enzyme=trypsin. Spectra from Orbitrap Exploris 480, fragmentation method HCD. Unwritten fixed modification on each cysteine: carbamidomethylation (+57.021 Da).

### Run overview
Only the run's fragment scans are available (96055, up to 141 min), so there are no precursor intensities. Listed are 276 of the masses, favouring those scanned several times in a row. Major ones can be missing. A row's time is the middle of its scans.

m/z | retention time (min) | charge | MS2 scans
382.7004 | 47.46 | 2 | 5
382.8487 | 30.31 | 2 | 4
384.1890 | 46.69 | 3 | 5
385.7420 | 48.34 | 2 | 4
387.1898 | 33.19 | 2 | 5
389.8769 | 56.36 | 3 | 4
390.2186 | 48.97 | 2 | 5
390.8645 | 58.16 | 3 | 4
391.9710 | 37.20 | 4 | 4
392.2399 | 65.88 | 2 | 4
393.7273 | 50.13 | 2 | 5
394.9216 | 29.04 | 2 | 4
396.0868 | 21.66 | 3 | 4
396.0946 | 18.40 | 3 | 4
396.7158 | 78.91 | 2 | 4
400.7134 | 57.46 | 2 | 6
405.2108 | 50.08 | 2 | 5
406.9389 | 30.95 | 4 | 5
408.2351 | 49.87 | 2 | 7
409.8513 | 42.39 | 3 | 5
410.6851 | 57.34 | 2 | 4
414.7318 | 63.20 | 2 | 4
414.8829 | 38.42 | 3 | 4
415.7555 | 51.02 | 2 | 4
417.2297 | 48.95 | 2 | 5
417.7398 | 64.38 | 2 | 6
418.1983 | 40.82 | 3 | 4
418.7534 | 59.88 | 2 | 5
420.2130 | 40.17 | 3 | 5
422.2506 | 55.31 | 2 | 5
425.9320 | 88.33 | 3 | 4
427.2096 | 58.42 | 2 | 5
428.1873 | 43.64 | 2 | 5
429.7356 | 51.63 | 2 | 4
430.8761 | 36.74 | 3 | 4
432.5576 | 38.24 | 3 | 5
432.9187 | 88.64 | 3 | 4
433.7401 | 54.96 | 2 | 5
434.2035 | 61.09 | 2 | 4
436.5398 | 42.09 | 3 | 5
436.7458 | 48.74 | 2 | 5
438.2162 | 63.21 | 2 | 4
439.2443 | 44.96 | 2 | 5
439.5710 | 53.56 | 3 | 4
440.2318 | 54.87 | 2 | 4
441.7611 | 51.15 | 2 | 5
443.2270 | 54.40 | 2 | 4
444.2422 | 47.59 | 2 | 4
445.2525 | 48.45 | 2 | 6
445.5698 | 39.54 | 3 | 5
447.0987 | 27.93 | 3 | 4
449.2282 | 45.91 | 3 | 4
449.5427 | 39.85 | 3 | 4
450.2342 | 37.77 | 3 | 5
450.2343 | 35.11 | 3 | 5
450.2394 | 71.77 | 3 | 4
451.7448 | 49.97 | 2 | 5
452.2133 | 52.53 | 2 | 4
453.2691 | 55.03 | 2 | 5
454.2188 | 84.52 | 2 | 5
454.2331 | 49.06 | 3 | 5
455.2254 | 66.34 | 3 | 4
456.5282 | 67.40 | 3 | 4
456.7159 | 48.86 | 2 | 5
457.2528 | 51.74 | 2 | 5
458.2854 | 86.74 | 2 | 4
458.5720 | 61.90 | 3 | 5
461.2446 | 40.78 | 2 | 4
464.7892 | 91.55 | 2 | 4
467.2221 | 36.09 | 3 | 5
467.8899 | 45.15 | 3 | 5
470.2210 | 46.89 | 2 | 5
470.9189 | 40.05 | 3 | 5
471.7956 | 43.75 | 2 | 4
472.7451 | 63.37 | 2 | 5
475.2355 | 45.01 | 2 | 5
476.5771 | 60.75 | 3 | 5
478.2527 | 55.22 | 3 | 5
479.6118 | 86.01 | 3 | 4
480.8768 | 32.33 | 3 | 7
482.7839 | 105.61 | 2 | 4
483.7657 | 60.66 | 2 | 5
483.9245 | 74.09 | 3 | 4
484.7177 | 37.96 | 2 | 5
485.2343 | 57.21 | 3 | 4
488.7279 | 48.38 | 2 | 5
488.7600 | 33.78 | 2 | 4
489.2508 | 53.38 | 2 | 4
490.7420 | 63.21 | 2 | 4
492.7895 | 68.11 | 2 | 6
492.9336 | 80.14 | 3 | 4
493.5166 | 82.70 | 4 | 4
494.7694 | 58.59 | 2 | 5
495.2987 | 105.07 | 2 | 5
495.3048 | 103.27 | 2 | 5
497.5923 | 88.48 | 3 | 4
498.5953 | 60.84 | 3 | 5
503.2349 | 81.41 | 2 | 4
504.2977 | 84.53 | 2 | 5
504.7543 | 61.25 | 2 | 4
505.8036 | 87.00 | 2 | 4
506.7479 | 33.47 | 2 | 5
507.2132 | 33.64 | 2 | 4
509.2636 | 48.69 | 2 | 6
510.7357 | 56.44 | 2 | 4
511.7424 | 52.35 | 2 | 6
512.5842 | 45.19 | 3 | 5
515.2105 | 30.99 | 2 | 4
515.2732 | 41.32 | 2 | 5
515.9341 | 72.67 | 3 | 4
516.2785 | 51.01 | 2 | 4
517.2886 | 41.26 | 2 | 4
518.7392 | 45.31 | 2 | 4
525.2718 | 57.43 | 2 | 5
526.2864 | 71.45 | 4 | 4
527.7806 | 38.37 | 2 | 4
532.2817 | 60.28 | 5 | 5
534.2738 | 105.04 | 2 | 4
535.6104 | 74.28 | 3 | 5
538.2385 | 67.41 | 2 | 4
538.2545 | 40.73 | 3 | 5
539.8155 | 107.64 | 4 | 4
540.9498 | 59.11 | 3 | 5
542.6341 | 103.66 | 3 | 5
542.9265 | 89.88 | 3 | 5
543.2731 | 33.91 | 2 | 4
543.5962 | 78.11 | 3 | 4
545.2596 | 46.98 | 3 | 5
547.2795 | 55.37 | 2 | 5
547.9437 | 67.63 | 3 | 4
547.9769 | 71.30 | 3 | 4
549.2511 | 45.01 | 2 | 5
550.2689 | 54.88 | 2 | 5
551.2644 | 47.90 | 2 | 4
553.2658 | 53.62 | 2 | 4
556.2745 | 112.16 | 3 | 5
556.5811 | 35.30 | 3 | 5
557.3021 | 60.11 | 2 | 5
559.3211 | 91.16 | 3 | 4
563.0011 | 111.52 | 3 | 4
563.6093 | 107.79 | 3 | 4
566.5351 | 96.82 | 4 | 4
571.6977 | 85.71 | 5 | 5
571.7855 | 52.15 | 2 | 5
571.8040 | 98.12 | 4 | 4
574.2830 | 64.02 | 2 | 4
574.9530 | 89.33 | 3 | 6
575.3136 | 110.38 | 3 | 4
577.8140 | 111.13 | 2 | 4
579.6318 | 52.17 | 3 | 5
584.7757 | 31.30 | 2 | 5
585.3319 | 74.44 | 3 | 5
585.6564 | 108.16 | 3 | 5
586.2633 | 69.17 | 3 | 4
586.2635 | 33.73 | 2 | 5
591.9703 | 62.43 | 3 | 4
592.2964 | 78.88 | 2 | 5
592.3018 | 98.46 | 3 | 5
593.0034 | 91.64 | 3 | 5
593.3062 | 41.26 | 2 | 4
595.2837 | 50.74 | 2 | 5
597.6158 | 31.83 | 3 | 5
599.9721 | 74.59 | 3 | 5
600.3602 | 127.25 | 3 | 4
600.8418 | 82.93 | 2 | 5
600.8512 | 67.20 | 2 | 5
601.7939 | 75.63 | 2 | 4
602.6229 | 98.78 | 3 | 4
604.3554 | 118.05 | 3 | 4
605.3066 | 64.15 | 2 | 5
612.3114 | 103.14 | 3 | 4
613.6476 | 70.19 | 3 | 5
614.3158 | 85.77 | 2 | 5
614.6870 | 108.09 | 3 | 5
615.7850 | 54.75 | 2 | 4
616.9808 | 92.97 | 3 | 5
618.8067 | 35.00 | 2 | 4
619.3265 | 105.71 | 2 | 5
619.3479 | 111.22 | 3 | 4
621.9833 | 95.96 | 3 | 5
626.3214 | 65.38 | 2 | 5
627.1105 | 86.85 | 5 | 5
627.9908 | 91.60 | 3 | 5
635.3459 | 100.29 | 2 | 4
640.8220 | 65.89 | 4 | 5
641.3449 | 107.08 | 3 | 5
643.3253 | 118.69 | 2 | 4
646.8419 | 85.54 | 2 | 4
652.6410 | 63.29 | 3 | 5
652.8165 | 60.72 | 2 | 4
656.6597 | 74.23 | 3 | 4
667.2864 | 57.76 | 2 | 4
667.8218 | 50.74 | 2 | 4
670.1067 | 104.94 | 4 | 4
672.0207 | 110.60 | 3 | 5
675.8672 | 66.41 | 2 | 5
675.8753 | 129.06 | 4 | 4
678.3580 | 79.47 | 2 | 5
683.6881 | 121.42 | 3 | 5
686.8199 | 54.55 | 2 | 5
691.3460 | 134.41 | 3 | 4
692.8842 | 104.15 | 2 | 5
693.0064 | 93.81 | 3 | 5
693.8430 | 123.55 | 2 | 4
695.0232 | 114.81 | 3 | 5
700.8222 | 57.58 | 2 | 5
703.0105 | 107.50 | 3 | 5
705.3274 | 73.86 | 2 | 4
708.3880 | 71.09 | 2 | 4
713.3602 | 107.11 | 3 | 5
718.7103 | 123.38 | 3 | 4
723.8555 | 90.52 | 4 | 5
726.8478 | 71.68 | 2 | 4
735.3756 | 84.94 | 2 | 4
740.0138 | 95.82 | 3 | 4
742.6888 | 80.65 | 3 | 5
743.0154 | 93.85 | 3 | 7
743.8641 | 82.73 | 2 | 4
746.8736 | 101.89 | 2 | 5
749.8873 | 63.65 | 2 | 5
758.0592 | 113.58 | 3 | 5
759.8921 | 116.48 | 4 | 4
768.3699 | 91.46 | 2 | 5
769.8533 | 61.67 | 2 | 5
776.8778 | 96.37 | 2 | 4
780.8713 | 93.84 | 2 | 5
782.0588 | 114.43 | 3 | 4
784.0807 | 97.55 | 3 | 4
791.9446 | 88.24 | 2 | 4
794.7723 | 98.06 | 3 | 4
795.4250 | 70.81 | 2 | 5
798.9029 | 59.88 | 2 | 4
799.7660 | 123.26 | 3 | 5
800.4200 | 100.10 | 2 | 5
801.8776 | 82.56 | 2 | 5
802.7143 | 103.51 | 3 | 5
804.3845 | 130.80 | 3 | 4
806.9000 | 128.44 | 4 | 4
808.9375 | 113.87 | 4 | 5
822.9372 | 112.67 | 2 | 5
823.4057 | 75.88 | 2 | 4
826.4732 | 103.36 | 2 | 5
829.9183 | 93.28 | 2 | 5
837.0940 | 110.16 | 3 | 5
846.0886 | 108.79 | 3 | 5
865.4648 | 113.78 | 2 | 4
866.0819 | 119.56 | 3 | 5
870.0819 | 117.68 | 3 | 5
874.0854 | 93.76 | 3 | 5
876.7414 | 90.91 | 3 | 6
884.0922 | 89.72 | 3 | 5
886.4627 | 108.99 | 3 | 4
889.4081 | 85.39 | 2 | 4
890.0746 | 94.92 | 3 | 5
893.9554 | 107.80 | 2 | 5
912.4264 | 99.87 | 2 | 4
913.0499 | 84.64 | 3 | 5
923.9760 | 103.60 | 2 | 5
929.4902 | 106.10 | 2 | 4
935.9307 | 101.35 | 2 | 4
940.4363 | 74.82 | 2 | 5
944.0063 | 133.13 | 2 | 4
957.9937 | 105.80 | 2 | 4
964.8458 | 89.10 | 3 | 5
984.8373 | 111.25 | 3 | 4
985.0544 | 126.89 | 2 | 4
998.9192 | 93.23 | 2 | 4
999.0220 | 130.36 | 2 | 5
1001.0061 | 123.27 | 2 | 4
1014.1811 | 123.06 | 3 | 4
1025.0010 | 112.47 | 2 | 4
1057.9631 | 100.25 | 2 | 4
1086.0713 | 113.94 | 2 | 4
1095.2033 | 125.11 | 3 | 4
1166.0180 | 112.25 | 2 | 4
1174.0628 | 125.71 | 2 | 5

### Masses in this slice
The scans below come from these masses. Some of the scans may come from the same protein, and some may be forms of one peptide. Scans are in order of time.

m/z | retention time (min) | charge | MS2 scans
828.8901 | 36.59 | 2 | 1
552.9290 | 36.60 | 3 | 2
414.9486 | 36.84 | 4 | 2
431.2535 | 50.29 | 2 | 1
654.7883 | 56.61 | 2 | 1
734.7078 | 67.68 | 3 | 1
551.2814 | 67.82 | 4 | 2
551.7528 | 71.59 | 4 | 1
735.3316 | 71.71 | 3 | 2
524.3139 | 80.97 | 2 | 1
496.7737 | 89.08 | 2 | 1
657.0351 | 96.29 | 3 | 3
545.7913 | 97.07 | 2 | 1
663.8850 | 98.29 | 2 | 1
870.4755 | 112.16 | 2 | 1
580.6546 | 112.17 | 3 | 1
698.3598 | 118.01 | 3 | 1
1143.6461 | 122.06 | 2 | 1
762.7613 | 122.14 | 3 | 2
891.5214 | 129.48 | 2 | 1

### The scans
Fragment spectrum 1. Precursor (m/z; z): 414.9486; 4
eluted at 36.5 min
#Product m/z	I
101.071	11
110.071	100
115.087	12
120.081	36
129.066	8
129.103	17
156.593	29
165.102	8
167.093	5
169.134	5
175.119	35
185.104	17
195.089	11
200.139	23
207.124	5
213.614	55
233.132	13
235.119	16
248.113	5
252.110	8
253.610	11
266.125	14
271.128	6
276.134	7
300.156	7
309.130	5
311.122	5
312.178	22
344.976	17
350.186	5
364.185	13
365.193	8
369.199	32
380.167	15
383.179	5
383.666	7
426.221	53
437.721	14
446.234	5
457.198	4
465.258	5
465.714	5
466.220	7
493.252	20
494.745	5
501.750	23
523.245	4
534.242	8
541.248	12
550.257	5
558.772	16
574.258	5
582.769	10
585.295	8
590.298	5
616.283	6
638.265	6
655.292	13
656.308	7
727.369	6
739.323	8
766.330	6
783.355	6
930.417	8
Matched peaks: [(101.07, "a2"), (110.07, "H immonium"), (120.08, "F immonium"), (129.07, "b2"), (156.59, "y2²⁺"), (167.09, "int. GH-CO"), (175.12, "y1"), (185.10, "y3²⁺"), (195.09, "int. GH"), (207.12, "int. PH-CO"), (213.61, "y4²⁺"), (235.12, "int. PH"), (248.11, "b3-H2O"), (252.11, "int. HN"), (266.13, "b3"), (271.13, "y5²⁺"), (276.13, "int. FQ"), (309.13, "int. GHN"), (312.18, "y2"), (364.19, "b7²⁺"), (365.19, "int. HNI"), (369.20, "y3"), (380.17, "b4"), (383.67, "y7-NH3²⁺"), (426.22, "y4"), (437.72, "b8²⁺"), (457.20, "y8-NH3²⁺"), (465.26, "a5"), (465.71, "y8²⁺"), (493.25, "b5"), (501.75, "b9²⁺"), (534.24, "y9²⁺"), (541.25, "y5"), (550.26, "b10-NH3²⁺"), (558.77, "b10²⁺"), (574.26, "y10-NH3²⁺"), (582.77, "y10²⁺"), (616.28, "b11²⁺"), (638.27, "y6-NH3"), (655.29, "y6"), (727.37, "b7"), (766.33, "y7-NH3"), (783.36, "y7"), (930.42, "y8")]
Putative IDs:
1. AGHNIPHFQNDGGHR (near certain)
Source protein: Zinc finger CHCC-type domain-containing protein (RL2207, Q1MH68, Rhizobium johnstonii)

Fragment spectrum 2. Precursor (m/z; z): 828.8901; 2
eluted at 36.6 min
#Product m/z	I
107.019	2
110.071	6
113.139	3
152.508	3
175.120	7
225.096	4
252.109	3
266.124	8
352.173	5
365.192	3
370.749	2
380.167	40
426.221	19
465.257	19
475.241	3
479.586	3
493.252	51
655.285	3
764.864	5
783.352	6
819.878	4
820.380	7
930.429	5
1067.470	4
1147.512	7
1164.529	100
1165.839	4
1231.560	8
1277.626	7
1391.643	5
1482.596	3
The same neutral mass as scan 1, in a different charge state and at about the same time. The peaks in common include that scan's b3, b4, b5, y1, y4, y6, y7 and y8.
Matched peaks: [(110.07, "H immonium"), (175.12, "y1"), (252.11, "int. HN"), (266.12, "b3"), (352.17, "y3-NH3"), (365.19, "int. HNI"), (380.17, "b4"), (426.22, "y4"), (465.26, "a5"), (475.24, "b5-H2O"), (493.25, "b5"), (655.29, "y6"), (764.86, "y13²⁺"), (783.35, "y7"), (819.88, "parent-H2O²⁺"), (820.38, "parent-NH3²⁺"), (930.43, "y8"), (1067.47, "y9"), (1147.51, "y10-NH3"), (1164.53, "y10"), (1231.56, "b11"), (1277.63, "y11"), (1391.64, "y12")]
Putative IDs:
1. AGHNIPHFQNDGGHR (near certain)
Source protein: Zinc finger CHCC-type domain-containing protein (RL2207, Q1MH68, Rhizobium johnstonii)

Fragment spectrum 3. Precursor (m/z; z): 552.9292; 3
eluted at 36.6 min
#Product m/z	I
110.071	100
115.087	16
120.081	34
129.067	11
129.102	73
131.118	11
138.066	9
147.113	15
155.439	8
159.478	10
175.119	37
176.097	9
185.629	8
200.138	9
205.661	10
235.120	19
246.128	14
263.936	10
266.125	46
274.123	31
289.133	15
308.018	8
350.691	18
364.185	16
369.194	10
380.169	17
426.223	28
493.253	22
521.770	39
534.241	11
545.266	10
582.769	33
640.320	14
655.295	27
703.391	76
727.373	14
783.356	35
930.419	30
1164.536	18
The same neutral mass as scan 2, at another charge and at about the same time. Shared peaks include scan 2's b4, b5, y1, y4, y6, y7, y8 and y10.
Matched peaks: [(110.07, "H immonium"), (120.08, "F immonium"), (129.07, "b2"), (175.12, "y1"), (235.12, "int. PH"), (266.13, "b3"), (364.19, "b7²⁺"), (369.19, "y3"), (380.17, "b4"), (426.22, "y4"), (493.25, "b5"), (534.24, "y9²⁺"), (582.77, "y10²⁺"), (655.30, "y6"), (727.37, "b7"), (783.36, "y7"), (930.42, "y8"), (1164.54, "y10")]
Putative IDs:
1. AGHNIPHFQNDGGHR (near certain)
Source protein: Zinc finger CHCC-type domain-containing protein (RL2207, Q1MH68, Rhizobium johnstonii)

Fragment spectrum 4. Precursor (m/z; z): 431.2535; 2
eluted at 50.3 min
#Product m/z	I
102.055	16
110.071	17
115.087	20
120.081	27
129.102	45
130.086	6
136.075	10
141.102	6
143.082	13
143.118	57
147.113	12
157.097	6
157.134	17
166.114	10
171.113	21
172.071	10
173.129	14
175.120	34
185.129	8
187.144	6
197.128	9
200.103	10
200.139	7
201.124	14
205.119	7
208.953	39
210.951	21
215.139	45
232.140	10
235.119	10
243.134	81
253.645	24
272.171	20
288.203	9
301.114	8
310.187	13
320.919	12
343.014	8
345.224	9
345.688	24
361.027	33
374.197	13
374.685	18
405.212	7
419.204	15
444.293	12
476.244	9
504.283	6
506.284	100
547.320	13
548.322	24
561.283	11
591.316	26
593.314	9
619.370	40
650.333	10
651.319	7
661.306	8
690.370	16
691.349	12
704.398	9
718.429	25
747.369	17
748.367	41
Matched peaks: [(102.06, "E immonium"), (110.07, "H immonium"), (175.12, "y1"), (215.14, "a2"), (243.13, "b2"), (253.65, "y4²⁺"), (272.17, "y2"), (310.19, "y5²⁺"), (506.28, "y4"), (619.37, "y5")]
Putative IDs:
1. LELPHPR (toss-up)
Source protein: 2-amino-4-hydroxy-6-hydroxymethyldihydropteridine pyrophosphokinase (RL2648, Q1MFY7, Rhizobium johnstonii), if the peptide is right

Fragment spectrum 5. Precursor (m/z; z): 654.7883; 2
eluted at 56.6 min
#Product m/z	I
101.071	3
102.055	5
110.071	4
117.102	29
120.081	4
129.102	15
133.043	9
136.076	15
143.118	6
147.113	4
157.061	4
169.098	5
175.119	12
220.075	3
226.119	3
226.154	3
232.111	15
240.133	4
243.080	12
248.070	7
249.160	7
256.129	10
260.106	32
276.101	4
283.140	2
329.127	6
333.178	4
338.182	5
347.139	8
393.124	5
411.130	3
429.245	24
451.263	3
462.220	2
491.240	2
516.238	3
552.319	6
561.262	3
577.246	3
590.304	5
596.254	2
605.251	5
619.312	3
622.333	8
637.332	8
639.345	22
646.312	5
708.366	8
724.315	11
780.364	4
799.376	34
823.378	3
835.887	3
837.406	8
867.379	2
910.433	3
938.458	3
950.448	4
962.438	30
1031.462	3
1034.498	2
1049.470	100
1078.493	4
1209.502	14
Matched peaks: [(133.04, "C(cam) immonium"), (136.08, "Y immonium"), (175.12, "y1"), (220.08, "int. CS-CO"), (232.11, "a2"), (248.07, "int. CS"), (260.11, "b2"), (329.13, "b3-H2O"), (338.18, "y2"), (347.14, "b3"), (393.12, "int. CSY-H2O"), (411.13, "int. CSY"), (451.26, "y3"), (516.24, "y8-H2O²⁺"), (596.25, "y9-H2O²⁺"), (605.25, "y9²⁺"), (639.35, "y5"), (799.38, "y6"), (962.44, "y7"), (1031.46, "y8-H2O"), (1049.47, "y8"), (1209.50, "y9")]
Putative IDs:
1. VCSYCSTLYR (near certain)
Source protein: Zinc finger CHCC-type domain-containing protein (RL2207, Q1MH68, Rhizobium johnstonii)
Likely also present: GGPKPAEAETNSVFDEKDA (3+, m/z 654.64): y3 333.18, y4 462.22, y5 577.25, b7 637.33, b8 708.37, y6 724.32, y7 823.38, b9 837.41, b10 938.46

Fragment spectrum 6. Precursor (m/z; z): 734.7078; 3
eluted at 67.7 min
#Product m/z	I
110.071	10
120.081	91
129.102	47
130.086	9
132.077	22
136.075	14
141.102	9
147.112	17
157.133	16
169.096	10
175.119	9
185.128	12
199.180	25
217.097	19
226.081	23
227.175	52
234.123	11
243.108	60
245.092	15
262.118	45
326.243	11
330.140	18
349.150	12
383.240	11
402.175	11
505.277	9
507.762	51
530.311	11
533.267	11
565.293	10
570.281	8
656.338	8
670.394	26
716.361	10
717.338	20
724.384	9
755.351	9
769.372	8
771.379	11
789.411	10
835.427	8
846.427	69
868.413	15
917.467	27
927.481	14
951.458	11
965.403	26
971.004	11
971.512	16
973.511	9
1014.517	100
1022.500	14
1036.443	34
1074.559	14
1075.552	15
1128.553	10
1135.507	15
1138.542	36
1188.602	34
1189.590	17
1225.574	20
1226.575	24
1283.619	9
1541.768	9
Matched peaks: [(110.07, "H immonium"), (120.08, "F immonium"), (129.10, "y1-H2O"), (130.09, "y1-NH3"), (141.10, "int. PA-CO"), (147.11, "y1"), (157.13, "int. AL-CO"), (169.10, "int. PA"), (185.13, "int. AL"), (234.12, "a2"), (245.09, "b2-NH3"), (262.12, "b2"), (349.15, "b3"), (383.24, "y3"), (402.18, "b4-H2O"), (505.28, "a5"), (507.76, "y9²⁺"), (530.31, "y4"), (533.27, "b5"), (771.38, "y14²⁺"), (789.41, "y6"), (835.43, "y15²⁺"), (846.43, "y7"), (917.47, "y8"), (927.48, "y17²⁺"), (971.00, "y18²⁺"), (971.51, "y18²⁺ M+1"), (973.51, "b9"), (1014.52, "y9"), (1074.56, "b10"), (1128.55, "y10"), (1188.60, "b11"), (1541.77, "y14")]
Putative IDs:
1. FNSALKPSQTNPAGCVFHVK (near certain)
Source protein: Zinc finger CHCC-type domain-containing protein (RL2207, Q1MH68, Rhizobium johnstonii)

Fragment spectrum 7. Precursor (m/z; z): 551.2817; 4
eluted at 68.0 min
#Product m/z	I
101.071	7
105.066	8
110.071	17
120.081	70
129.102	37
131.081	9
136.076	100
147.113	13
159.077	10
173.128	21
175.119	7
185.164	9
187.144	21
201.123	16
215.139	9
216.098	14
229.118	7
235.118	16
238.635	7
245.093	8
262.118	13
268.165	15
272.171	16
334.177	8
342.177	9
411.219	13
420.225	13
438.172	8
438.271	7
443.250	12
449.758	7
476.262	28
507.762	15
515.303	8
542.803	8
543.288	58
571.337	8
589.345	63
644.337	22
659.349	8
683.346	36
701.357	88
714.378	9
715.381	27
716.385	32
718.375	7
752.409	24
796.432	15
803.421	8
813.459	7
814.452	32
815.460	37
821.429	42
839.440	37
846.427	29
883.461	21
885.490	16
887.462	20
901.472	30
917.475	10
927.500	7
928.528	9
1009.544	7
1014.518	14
Same neutral mass as scan 6, in a different charge state and at about the same time. Shared peaks include that scan's b2, y1, y7, y9 and y9²⁺.
Matched peaks: [(101.07, "Q immonium"), (110.07, "H immonium"), (120.08, "F immonium"), (129.10, "y1-H2O"), (147.11, "y1"), (245.09, "b2-NH3"), (262.12, "b2"), (507.76, "y9²⁺"), (644.34, "b6-NH3"), (846.43, "y7"), (883.46, "y16-NH3²⁺"), (1014.52, "y9")]
Putative IDs:
1. FNSALKPSQTNPAGCVFHVK (very likely)
Source protein: Zinc finger CHCC-type domain-containing protein (RL2207, Q1MH68, Rhizobium johnstonii)
Likely also present: HPLQLYSLGTPNGQK (3+, m/z 551.63): b2 235.12, b4 476.26, y5 543.29, b5 589.35, y7 701.36, b6 752.41, b7 839.44, y9 901.47, b9 1009.54

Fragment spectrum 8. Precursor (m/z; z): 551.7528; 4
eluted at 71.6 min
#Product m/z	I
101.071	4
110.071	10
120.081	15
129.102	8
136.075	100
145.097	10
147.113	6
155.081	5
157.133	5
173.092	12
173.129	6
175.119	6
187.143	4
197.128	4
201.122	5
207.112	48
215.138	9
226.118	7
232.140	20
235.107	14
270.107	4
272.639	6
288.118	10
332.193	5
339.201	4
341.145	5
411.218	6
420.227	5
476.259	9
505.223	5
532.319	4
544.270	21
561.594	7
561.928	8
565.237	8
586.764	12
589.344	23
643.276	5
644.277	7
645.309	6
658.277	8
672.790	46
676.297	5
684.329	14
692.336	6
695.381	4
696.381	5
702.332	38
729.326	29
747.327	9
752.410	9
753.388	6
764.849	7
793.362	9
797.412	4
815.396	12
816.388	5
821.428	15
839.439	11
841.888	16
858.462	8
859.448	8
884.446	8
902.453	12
Matched peaks: [(110.07, "H immonium"), (136.08, "Y immonium"), (145.10, "int. TA-CO"), (155.08, "int. PG"), (173.09, "int. TA"), (175.12, "y1"), (207.11, "a2"), (226.12, "int. PGA"), (232.14, "y2"), (235.11, "b2"), (270.11, "int. DPG"), (288.12, "int. TAD"), (339.20, "int. PGAL"), (341.15, "int. ADPG"), (561.59, "y16³⁺"), (561.93, "y16³⁺ M+1"), (565.24, "y5"), (586.76, "y10²⁺"), (644.28, "y11²⁺"), (658.28, "b19³⁺"), (672.79, "y12²⁺"), (676.30, "b7"), (729.33, "y13²⁺"), (747.33, "b8"), (764.85, "y14²⁺"), (793.36, "y15²⁺"), (841.89, "y16²⁺")]
Putative IDs:
1. AYTADPGALGDYGHLHSMDGR (near certain)
Source protein: Ribosome maturation factor RimM (rimM, Q1MAK4, Rhizobium johnstonii)

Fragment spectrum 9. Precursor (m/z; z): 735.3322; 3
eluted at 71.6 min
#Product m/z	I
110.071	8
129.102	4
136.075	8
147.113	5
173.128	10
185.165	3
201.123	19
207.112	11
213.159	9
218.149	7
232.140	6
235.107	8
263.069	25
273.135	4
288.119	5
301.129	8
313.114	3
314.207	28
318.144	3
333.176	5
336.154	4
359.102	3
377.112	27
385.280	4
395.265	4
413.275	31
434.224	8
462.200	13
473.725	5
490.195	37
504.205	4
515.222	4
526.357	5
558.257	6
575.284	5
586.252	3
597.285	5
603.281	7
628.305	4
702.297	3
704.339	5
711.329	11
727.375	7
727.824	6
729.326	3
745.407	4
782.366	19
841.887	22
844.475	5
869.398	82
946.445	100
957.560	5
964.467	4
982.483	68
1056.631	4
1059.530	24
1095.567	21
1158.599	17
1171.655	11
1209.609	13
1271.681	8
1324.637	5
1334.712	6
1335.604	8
Same neutral mass as scan 8, at another charge and at about the same time. The peaks in common include scan 8's b2, y2, y13²⁺ and y16²⁺.
Matched peaks: [(110.07, "H immonium"), (136.08, "Y immonium"), (207.11, "a2"), (232.14, "y2"), (235.11, "b2"), (318.14, "b3-H2O"), (336.15, "b3"), (504.21, "b5-H2O"), (702.30, "y6"), (729.33, "y13²⁺"), (841.89, "y16²⁺")]
Putative IDs:
1. AYTADPGALGDYGHLHSMDGR (very likely)
Source protein: Ribosome maturation factor RimM (rimM, Q1MAK4, Rhizobium johnstonii)

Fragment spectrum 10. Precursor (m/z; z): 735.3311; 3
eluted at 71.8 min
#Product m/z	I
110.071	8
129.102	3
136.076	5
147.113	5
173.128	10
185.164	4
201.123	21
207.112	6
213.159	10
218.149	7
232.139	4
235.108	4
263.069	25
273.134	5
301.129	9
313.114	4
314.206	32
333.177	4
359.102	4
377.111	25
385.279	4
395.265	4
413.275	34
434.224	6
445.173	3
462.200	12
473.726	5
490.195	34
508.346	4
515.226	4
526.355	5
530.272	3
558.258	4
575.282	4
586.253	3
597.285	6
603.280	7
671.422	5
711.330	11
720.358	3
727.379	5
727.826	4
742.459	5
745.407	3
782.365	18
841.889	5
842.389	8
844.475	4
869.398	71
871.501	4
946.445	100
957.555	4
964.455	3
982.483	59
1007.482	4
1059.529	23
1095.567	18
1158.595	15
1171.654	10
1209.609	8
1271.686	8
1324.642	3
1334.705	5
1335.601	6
Same precursor as scan 9 and at about the same time. Shared peaks include that scan's b2, y2 and y16²⁺.
Matched peaks: [(110.07, "H immonium"), (136.08, "Y immonium"), (207.11, "a2"), (232.14, "y2"), (235.11, "b2"), (841.89, "y16²⁺"), (842.39, "b9-H2O")]
Putative IDs:
1. AYTADPGALGDYGHLHSMDGR (toss-up)
Source protein: Ribosome maturation factor RimM (rimM, Q1MAK4, Rhizobium johnstonii), if the peptide is right

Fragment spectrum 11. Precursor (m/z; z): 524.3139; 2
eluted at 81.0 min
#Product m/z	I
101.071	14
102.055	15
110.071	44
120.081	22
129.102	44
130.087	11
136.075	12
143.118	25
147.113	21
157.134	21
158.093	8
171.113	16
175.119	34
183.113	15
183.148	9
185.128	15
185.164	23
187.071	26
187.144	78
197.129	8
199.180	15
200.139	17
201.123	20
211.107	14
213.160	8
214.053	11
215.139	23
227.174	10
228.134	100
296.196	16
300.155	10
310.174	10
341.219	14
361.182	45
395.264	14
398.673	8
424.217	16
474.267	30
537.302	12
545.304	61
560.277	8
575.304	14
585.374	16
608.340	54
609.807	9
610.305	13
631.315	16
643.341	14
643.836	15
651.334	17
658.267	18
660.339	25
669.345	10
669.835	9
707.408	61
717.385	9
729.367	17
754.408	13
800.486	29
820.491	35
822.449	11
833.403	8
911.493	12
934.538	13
Matched peaks: [(129.10, "y1-H2O"), (130.09, "y1-NH3"), (136.08, "Y immonium"), (147.11, "y1"), (200.14, "a2"), (211.11, "b2-NH3"), (228.13, "b2"), (310.17, "y2"), (341.22, "b3"), (424.22, "y3"), (537.30, "y4"), (608.34, "y5"), (707.41, "y6"), (820.49, "y7"), (934.54, "y8")]
Putative IDs:
1. LNIVAINYK (near certain)
Source protein: Thiol:disulfide interchange protein CycY (Cytochrome c biogenesis protein) (cycY, Q1MAL4, Rhizobium johnstonii)
Likely also present: EALRDIVNHTSTPIALGER (4+, m/z 523.78): y1 175.12, y3 361.18, y4 474.27, y5 545.30, b8 911.49

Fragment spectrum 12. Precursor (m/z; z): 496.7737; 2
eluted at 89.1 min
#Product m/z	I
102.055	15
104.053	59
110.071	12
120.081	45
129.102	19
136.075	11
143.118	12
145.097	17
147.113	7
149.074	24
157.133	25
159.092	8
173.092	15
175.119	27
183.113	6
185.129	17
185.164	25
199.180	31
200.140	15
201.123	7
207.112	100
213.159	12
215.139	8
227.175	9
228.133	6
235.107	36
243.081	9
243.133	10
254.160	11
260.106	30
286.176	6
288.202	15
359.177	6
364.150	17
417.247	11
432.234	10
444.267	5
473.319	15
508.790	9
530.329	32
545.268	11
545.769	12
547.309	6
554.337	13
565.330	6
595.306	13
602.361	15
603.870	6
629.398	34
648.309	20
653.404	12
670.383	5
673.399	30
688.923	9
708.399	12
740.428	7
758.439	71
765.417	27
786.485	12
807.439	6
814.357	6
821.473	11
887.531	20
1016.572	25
Matched peaks: [(102.06, "E immonium"), (120.08, "F immonium"), (175.12, "y1"), (207.11, "a2"), (235.11, "b2"), (288.20, "y2"), (364.15, "b3"), (417.25, "y3"), (530.33, "y4"), (629.40, "y5"), (740.43, "y6-H2O"), (758.44, "y6")]
Putative IDs:
1. SFEVLEIR (likely)
2. YAEIVEIR (long shot)
Another sequence also explains some of the peaks.
Source protein: Ribosome maturation factor RimM (rimM, Q1MAK4, Rhizobium johnstonii), if the peptide is right

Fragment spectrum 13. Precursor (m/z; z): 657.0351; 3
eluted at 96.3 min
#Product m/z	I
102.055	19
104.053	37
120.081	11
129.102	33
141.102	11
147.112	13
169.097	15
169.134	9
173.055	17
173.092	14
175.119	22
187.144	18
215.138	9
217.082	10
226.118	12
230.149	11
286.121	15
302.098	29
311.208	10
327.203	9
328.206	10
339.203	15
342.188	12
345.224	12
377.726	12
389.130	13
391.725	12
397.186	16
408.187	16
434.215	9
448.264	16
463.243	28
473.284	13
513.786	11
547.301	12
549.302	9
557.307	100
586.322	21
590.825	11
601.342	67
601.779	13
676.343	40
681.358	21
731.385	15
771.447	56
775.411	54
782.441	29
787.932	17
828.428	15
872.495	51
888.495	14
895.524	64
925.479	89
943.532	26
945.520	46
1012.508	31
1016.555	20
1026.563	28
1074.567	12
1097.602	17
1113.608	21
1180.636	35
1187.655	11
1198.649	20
Matched peaks: [(102.06, "E immonium"), (104.05, "M immonium"), (173.09, "int. AT"), (175.12, "y1"), (187.14, "int. TI-CO"), (215.14, "int. TI"), (230.15, "b2"), (342.19, "b6²⁺"), (345.22, "y3"), (391.73, "b7²⁺"), (448.26, "b8²⁺"), (473.28, "y4"), (513.79, "b9²⁺"), (549.30, "b10²⁺"), (586.32, "b5"), (590.83, "b11-H2O²⁺"), (601.34, "y6"), (771.45, "y8"), (782.44, "b7"), (872.50, "y9"), (895.52, "b8"), (943.53, "y10"), (1026.56, "b9"), (1074.57, "y11"), (1097.60, "b10"), (1180.64, "b11-H2O"), (1187.66, "y12"), (1198.65, "b11")]
Putative IDs:
1. TKLENPVLMATIGGAQGLR (near certain)
Source protein: Ribosome maturation factor RimM (rimM, Q1MAK4, Rhizobium johnstonii)
Likely also present: EAPAGLVELVCR (2+, m/z 657.35): y3 434.22, y4 547.30, y5 676.34, y6 775.41, y7 888.50, y8 945.52, y9 1016.56, y10 1113.61

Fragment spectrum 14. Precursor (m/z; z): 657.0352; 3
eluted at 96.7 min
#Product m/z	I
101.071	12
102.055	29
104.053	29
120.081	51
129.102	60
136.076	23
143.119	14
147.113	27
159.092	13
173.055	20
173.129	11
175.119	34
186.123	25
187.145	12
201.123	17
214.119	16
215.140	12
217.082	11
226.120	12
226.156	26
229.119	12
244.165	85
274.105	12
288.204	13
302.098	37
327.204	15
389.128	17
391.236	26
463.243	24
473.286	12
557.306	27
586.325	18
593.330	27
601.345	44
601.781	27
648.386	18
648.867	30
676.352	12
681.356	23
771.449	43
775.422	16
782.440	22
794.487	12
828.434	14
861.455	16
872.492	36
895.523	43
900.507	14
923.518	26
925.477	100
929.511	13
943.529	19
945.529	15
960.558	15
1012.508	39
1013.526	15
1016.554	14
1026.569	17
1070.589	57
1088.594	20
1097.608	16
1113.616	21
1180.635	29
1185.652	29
The same precursor as scan 13 and at about the same time. Recurring here: scan 13's b9, b10, y1, y4, y6, y8, y9 and y10.
Matched peaks: [(101.07, "Q immonium"), (102.06, "E immonium"), (104.05, "M immonium"), (175.12, "y1"), (288.20, "y2"), (473.29, "y4"), (586.33, "b5"), (601.35, "y6"), (771.45, "y8"), (782.44, "b7"), (872.49, "y9"), (895.52, "b8"), (943.53, "y10"), (1026.57, "b9"), (1097.61, "b10"), (1180.64, "b11-H2O")]
Putative IDs:
1. TKLENPVLMATIGGAQGLR (near certain)
Source protein: Ribosome maturation factor RimM (rimM, Q1MAK4, Rhizobium johnstonii)
Likely also present: DGESPFTELYR (2+, m/z 657.30): b2 173.06, b3 302.10, b4 389.13, y5 681.36, y7 925.48, y8 1012.51

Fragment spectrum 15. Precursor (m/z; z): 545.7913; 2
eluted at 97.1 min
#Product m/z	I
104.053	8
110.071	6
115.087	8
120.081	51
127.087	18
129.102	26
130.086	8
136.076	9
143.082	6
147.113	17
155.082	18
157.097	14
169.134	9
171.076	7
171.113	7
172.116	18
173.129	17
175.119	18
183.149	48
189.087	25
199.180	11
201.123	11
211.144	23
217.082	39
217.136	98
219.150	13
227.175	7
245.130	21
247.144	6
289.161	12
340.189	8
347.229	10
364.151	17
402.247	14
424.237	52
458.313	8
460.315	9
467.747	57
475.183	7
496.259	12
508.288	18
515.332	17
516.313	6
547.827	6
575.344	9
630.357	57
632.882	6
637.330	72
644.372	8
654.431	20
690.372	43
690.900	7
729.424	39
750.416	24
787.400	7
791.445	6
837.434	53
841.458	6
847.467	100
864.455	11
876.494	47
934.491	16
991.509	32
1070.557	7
Matched peaks: [(120.08, "F immonium"), (129.10, "a2"), (130.09, "y1-NH3"), (147.11, "y1"), (157.10, "b2"), (347.23, "y3"), (460.32, "y4"), (467.75, "y8²⁺"), (475.18, "int. PFDD"), (496.26, "y9²⁺"), (575.34, "y5"), (690.37, "y6"), (837.43, "y7"), (934.49, "y8"), (991.51, "y9")]
Putative IDs:
1. VGPFDDISLK (near certain)
Source protein: Thiol:disulfide interchange protein CycY (Cytochrome c biogenesis protein) (cycY, Q1MAL4, Rhizobium johnstonii)
Likely also present: MIPIEFVSR (2+, m/z 546.30): y1 175.12, b2 245.13, y4 508.29, y5 637.33, y6 750.42, y7 847.47

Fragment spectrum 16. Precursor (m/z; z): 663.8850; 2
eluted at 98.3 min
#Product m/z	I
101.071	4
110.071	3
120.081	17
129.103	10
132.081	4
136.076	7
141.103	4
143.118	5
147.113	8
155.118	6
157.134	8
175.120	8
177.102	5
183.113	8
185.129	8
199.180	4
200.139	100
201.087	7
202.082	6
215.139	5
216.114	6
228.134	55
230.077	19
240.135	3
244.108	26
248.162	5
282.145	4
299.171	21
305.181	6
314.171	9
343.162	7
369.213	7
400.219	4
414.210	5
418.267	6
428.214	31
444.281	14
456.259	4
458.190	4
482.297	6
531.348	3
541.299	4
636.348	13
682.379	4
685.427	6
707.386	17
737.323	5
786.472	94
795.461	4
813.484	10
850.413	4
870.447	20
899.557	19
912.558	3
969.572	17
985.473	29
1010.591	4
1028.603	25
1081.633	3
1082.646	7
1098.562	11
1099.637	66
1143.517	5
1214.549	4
Matched peaks: [(129.10, "y1-H2O"), (147.11, "y1"), (157.13, "int. IA-CO"), (185.13, "int. IA"), (200.14, "a2"), (201.09, "int. AE"), (228.13, "b2"), (248.16, "y2"), (282.15, "b3-NH3"), (299.17, "b3"), (305.18, "y3"), (314.17, "int. IAE"), (369.21, "int. IPSA"), (400.22, "a4"), (418.27, "y4"), (428.21, "b4"), (482.30, "int. PSALI"), (531.35, "y5"), (541.30, "b5"), (786.47, "y8"), (899.56, "y9"), (1010.59, "y10-H2O"), (1028.60, "y10"), (1081.63, "y11-H2O"), (1099.64, "y11")]
Putative IDs:
1. NIAEIPSALIGTK (near certain)
Source protein: Thiol:disulfide interchange protein CycY (Cytochrome c biogenesis protein) (cycY, Q1MAL4, Rhizobium johnstonii)
Likely also present: NDLDYASNFLR (2+, m/z 664.32): y1 175.12, b2 230.08, b3 343.16, b4 458.19, y5 636.35, y6 707.39, y7 870.45, y8 985.47, y9 1098.56

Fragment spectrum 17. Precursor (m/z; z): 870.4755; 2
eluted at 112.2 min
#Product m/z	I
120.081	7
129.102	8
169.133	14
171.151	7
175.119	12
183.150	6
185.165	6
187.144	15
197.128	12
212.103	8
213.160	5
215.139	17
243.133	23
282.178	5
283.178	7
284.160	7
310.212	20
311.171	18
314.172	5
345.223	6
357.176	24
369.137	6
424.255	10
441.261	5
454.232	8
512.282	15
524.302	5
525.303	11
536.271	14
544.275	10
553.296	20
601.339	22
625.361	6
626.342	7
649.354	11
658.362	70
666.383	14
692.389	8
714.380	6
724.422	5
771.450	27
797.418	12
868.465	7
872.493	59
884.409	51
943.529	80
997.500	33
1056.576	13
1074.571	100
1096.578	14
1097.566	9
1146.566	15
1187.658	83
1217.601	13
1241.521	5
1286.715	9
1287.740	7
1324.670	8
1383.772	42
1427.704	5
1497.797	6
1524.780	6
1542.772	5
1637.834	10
Against scan 13, this peptide measures about 229.15 Da lighter. Recurring here: scan 13's y1, y3, y6, y8, y9, y10, y11 and y12. Shifted by that mass: scan 13's b5 to 357.18 (b3 here), b7 to 553.30 (b5 here), b8 to 666.38 (b6 here), b9 to 797.42 (b7 here), b10 to 868.47 (b8 here).
Matched peaks: [(169.13, "int. PV-CO"), (175.12, "y1"), (185.17, "int. VL-CO"), (197.13, "int. PV"), (212.10, "int. NP"), (213.16, "int. VL"), (215.14, "a2"), (243.13, "b2"), (310.21, "int. PVL"), (311.17, "int. NPV"), (345.22, "y3"), (357.18, "b3"), (424.26, "int. NPVL"), (454.23, "b4"), (525.30, "a5"), (536.27, "b5-NH3"), (553.30, "b5"), (601.34, "y6"), (649.35, "b6-NH3"), (658.36, "y7"), (666.38, "b6"), (692.39, "y14²⁺"), (771.45, "y8"), (797.42, "b7"), (868.47, "b8"), (872.49, "y9"), (943.53, "y10"), (1074.57, "y11"), (1187.66, "y12"), (1286.72, "y13"), (1383.77, "y14"), (1497.80, "y15")]
Putative IDs:
1. LENPVLMATIGGAQGLR (near certain)
Source protein: Ribosome maturation factor RimM (rimM, Q1MAK4, Rhizobium johnstonii)
Likely also present: VVDPLAGSYYVESLTK (2+, m/z 870.96): b3 314.17, y10 1146.57, y11 1217.60, y14 1542.77

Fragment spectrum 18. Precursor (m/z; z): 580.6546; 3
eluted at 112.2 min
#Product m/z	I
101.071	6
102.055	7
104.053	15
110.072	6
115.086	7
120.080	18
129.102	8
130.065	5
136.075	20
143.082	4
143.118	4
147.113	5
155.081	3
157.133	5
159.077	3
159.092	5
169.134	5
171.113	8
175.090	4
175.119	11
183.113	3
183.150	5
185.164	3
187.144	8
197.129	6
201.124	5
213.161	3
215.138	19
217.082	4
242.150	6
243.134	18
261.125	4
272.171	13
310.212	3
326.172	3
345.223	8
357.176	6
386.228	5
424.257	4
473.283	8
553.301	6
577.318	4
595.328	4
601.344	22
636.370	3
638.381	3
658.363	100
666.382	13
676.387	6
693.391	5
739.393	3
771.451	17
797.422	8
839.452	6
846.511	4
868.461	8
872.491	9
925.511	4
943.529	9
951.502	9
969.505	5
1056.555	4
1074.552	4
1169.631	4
The same neutral mass as scan 17, at another charge and at about the same time. Shared peaks include that scan's b8, y1, y3, y6, y7, y8, y9 and y10.
Matched peaks: [(101.07, "Q immonium"), (102.06, "E immonium"), (104.05, "M immonium"), (143.12, "int. IG-CO"), (169.13, "int. PV-CO"), (171.11, "int. IG"), (175.12, "y1"), (185.16, "int. VL-CO"), (197.13, "int. PV"), (213.16, "int. VL"), (215.14, "a2"), (243.13, "b2"), (310.21, "int. PVL"), (345.22, "y3"), (357.18, "b3"), (386.23, "y8²⁺"), (424.26, "int. NPVL"), (473.28, "y4"), (553.30, "b5"), (601.34, "y6"), (658.36, "y7"), (666.38, "b6"), (771.45, "y8"), (797.42, "b7"), (868.46, "b8"), (872.49, "y9"), (925.51, "y10-H2O"), (943.53, "y10"), (951.50, "b9-H2O"), (969.51, "b9"), (1056.56, "y11-H2O")]
Putative IDs:
1. LENPVLMATIGGAQGLR (near certain)
Source protein: Ribosome maturation factor RimM (rimM, Q1MAK4, Rhizobium johnstonii)
Likely also present: VVDPLAGSYYVESLTK (3+, m/z 580.97): y1 147.11, y5 577.32, y6 676.39, b8 739.39, y7 839.45

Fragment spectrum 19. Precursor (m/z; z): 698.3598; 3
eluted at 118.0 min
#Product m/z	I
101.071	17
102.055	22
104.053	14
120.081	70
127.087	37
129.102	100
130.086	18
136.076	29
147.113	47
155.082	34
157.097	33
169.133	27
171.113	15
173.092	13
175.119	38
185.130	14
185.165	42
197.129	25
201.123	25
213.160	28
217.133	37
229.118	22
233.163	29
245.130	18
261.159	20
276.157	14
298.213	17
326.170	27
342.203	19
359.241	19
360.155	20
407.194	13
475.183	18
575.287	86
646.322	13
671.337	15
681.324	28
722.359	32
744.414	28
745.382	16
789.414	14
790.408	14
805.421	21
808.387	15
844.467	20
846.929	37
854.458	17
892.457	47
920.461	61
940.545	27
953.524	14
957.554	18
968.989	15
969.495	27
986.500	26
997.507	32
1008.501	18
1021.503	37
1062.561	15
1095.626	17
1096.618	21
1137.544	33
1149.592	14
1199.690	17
Relative to scan 15, the neutral mass is about 1002.49 Da heavier. Shared peaks include scan 15's b2 and y1. Moved by the same mass, divided by the ion's charge: scan 15's y8²⁺ to 968.99 (y17²⁺ here), y9²⁺ to 997.51 (y18²⁺ here).
Matched peaks: [(102.06, "E immonium"), (104.05, "M immonium"), (120.08, "F immonium"), (129.10, "a2"), (130.09, "y1-NH3"), (147.11, "y1"), (157.10, "b2"), (276.16, "y2"), (360.16, "int. PFD"), (407.19, "y3"), (475.18, "int. PFDD"), (575.29, "y5"), (722.36, "y6"), (789.41, "y14²⁺"), (846.93, "y15²⁺"), (892.46, "y8"), (920.46, "y16²⁺"), (968.99, "y17²⁺"), (969.50, "y17²⁺ M+1"), (997.51, "y18²⁺"), (1021.50, "y9"), (1149.59, "y10")]
Putative IDs:
1. VGPFDDISLKEGLFPAMEK (near certain)
Source protein: Thiol:disulfide interchange protein CycY (Cytochrome c biogenesis protein) (cycY, Q1MAL4, Rhizobium johnstonii)

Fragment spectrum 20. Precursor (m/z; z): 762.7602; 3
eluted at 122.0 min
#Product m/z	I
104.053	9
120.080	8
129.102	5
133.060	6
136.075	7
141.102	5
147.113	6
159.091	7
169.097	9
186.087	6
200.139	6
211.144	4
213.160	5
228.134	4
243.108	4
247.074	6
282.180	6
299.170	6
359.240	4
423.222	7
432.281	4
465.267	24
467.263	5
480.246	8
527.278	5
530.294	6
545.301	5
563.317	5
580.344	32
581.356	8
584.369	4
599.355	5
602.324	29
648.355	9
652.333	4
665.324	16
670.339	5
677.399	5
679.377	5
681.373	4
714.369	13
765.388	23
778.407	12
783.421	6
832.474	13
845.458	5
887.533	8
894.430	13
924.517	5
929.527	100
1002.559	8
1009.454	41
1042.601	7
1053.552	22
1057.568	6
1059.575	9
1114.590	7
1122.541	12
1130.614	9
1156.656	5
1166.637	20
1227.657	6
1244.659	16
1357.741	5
Matched peaks: [(129.10, "y1-H2O"), (141.10, "a2"), (147.11, "y1"), (169.10, "b2"), (186.09, "int. AN"), (200.14, "int. LN-CO"), (211.14, "int. LP"), (228.13, "int. LN"), (243.11, "int. GAN"), (282.18, "int. PAL"), (299.17, "int. ALN"), (423.22, "int. PPLD"), (432.28, "y4"), (465.27, "y9²⁺"), (467.26, "b5"), (480.25, "int. PPLDG"), (563.32, "b6-NH3"), (580.34, "b6"), (648.36, "y6"), (677.40, "b7"), (832.47, "y8"), (845.46, "y17-NH3²⁺"), (887.53, "b9"), (929.53, "y9"), (1002.56, "b10"), (1042.60, "y10"), (1059.58, "b11"), (1130.61, "b12"), (1156.66, "y11"), (1244.66, "b13"), (1357.74, "b14")]
Putative IDs:
1. APALNLPPLDGANLPALTDTAIK (near certain)
Source protein: Thiol:disulfide interchange protein CycY (Cytochrome c biogenesis protein) (cycY, Q1MAL4, Rhizobium johnstonii)
Likely also present: SKGNVIDPLELIDEYGADALR (3+, m/z 763.39): y3 359.24, y5 545.30, y6 602.32, y7 765.39, y8 894.43, b9 924.52, y9 1009.45, b10 1053.55, y10 1122.54, b11 1166.64

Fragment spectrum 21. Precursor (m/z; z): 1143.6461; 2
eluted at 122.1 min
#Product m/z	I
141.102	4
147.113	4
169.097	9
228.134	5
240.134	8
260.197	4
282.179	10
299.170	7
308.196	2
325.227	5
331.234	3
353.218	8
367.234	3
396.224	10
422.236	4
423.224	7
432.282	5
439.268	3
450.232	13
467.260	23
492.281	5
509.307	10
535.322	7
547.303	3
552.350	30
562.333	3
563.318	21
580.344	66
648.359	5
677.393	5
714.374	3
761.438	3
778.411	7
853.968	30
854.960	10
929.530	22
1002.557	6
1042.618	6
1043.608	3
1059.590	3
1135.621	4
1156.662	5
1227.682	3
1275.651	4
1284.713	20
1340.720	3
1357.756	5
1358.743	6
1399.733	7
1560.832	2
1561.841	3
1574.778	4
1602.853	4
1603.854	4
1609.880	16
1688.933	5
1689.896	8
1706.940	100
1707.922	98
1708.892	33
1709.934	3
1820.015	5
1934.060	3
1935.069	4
The same neutral mass as scan 20, in a different charge state and at about the same time. Recurring here: scan 20's b11, b14, y1, y4, y6, y9, y10 and y11.
Matched peaks: [(141.10, "a2"), (147.11, "y1"), (169.10, "b2"), (228.13, "int. LN"), (240.13, "b3"), (260.20, "y2"), (282.18, "int. PAL"), (299.17, "int. ALN"), (308.20, "int. LPP"), (331.23, "y3"), (353.22, "b4"), (396.22, "int. PALN"), (423.22, "int. PPLD"), (432.28, "y4"), (439.27, "a5"), (450.23, "b5-NH3"), (467.26, "b5"), (509.31, "int. PALNL"), (547.30, "y5"), (552.35, "a6"), (562.33, "b6-H2O"), (563.32, "b6-NH3"), (580.34, "b6"), (648.36, "y6"), (677.39, "b7"), (761.44, "y7"), (853.97, "y17²⁺"), (929.53, "y9"), (1002.56, "b10"), (1042.62, "y10"), (1059.59, "b11"), (1156.66, "y11"), (1227.68, "y12"), (1284.71, "y13"), (1340.72, "b14-NH3"), (1357.76, "b14"), (1399.73, "y14"), (1609.88, "y16"), (1688.93, "y17-H2O"), (1689.90, "y17-NH3"), (1706.94, "y17"), (1820.02, "y18"), (1934.06, "y19"), (1935.07, "y19 M+1")]
Putative IDs:
1. APALNLPPLDGANLPALTDTAIK (very likely)
Source protein: Thiol:disulfide interchange protein CycY (Cytochrome c biogenesis protein) (cycY, Q1MAL4, Rhizobium johnstonii)

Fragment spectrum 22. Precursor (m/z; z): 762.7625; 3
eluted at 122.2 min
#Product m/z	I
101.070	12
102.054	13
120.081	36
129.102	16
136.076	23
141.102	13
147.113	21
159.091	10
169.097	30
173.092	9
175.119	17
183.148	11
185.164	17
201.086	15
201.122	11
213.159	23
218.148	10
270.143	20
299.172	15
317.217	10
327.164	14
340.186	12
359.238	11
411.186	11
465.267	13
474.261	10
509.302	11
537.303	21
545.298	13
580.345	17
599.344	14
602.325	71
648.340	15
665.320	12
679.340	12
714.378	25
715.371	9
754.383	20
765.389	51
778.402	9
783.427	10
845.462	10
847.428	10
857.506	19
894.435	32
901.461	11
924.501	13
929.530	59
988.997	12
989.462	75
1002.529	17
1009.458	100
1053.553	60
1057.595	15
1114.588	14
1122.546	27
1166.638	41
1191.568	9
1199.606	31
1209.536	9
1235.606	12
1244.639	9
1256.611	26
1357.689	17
The same precursor as scan 20 and at about the same time. Recurring here: that scan's b2, b6, y1, y9 and y9²⁺.
Matched peaks: [(129.10, "y1-H2O"), (141.10, "a2"), (147.11, "y1"), (169.10, "b2"), (465.27, "y9²⁺"), (580.35, "b6"), (845.46, "y17-NH3²⁺"), (929.53, "y9")]
Putative IDs:
1. APALNLPPLDGANLPALTDTAIK (toss-up)
Source protein: Thiol:disulfide interchange protein CycY (Cytochrome c biogenesis protein) (cycY, Q1MAL4, Rhizobium johnstonii), if the peptide is right
Likely also present: SKGNVIDPLELIDEYGADALR (3+, m/z 763.39): y1 175.12, y3 359.24, y6 602.33, b7 714.38, y7 765.39, y8 894.44, y9 1009.46, b10 1053.55, y10 1122.55, b11 1166.64

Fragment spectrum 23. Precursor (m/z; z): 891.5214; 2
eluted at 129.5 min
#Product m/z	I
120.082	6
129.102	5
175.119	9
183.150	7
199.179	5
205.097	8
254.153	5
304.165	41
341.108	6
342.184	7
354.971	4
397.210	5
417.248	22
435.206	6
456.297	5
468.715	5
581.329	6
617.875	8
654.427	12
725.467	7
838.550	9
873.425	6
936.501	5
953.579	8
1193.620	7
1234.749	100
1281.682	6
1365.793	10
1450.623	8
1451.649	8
Matched peaks: [(120.08, "F immonium"), (175.12, "y1"), (205.10, "b2"), (304.17, "b3"), (342.18, "int. LMP"), (397.21, "int. PLAD"), (417.25, "b4"), (581.33, "int. PLADIA"), (617.88, "y12²⁺"), (654.43, "y6"), (725.47, "y7"), (838.55, "y8"), (953.58, "y9"), (1234.75, "y12"), (1365.79, "y13")]
Putative IDs:
1. GFVLMPLADIAPGLLVR (near certain)
Source protein: 2-amino-4-hydroxy-6-hydroxymethyldihydropteridine pyrophosphokinase (RL2648, Q1MFY7, Rhizobium johnstonii)

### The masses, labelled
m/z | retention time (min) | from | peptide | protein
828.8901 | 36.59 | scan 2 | AGHNIPHFQNDGGHR | Zinc finger CHCC-type domain-containing protein (Q1MH68)
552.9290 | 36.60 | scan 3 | AGHNIPHFQNDGGHR | Zinc finger CHCC-type domain-containing protein (Q1MH68)
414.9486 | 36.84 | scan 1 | AGHNIPHFQNDGGHR | Zinc finger CHCC-type domain-containing protein (Q1MH68)
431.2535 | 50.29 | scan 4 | LELPHPR (only a guess) | 2-amino-4-hydroxy-6-hydroxymethyldihydropteridine pyrophosphokinase (Q1MFY7), if the peptide is right
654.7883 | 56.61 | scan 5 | VCSYCSTLYR | Zinc finger CHCC-type domain-containing protein (Q1MH68)
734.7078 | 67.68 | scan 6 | FNSALKPSQTNPAGCVFHVK | Zinc finger CHCC-type domain-containing protein (Q1MH68)
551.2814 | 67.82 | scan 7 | FNSALKPSQTNPAGCVFHVK | Zinc finger CHCC-type domain-containing protein (Q1MH68)
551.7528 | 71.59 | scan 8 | AYTADPGALGDYGHLHSMDGR | rimM
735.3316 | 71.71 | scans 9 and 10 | AYTADPGALGDYGHLHSMDGR | rimM
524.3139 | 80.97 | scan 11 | LNIVAINYK | cycY
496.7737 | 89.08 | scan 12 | SFEVLEIR (uncertain) | rimM, if the peptide is right
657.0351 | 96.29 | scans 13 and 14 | TKLENPVLMATIGGAQGLR | rimM
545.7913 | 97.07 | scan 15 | VGPFDDISLK | cycY
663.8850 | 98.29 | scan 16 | NIAEIPSALIGTK | cycY
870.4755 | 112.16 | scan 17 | LENPVLMATIGGAQGLR | rimM
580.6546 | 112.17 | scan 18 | LENPVLMATIGGAQGLR | rimM
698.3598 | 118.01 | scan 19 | VGPFDDISLKEGLFPAMEK | cycY
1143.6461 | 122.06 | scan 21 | APALNLPPLDGANLPALTDTAIK | cycY
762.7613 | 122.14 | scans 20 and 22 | APALNLPPLDGANLPALTDTAIK | cycY
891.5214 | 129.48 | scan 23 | GFVLMPLADIAPGLLVR | 2-amino-4-hydroxy-6-hydroxymethyldihydropteridine pyrophosphokinase (Q1MFY7)

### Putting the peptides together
- Scans 1, 2, 3, 5, 6 and 7: 3 peptides of Zinc finger CHCC-type domain-containing protein (RL2207, Q1MH68, Rhizobium johnstonii). These scans cover residues 2-16 and 50-79 of its 81 residues.
- Scans 8, 9, 13, 14, 17 and 18: 3 peptides of Ribosome maturation factor RimM (rimM, Q1MAK4, Rhizobium johnstonii). These scans cover residues 2-20 and 27-47 of its 189 residues. Scans 10 and 12 may belong here too.
- Scans 11, 15, 16, 19, 20 and 21: 5 peptides of Thiol:disulfide interchange protein CycY (Cytochrome c biogenesis protein) (cycY, Q1MAL4, Rhizobium johnstonii). These scans cover residues 48-83, 115-123 and 177-195 of its 202 residues. Scan 22 may belong here too.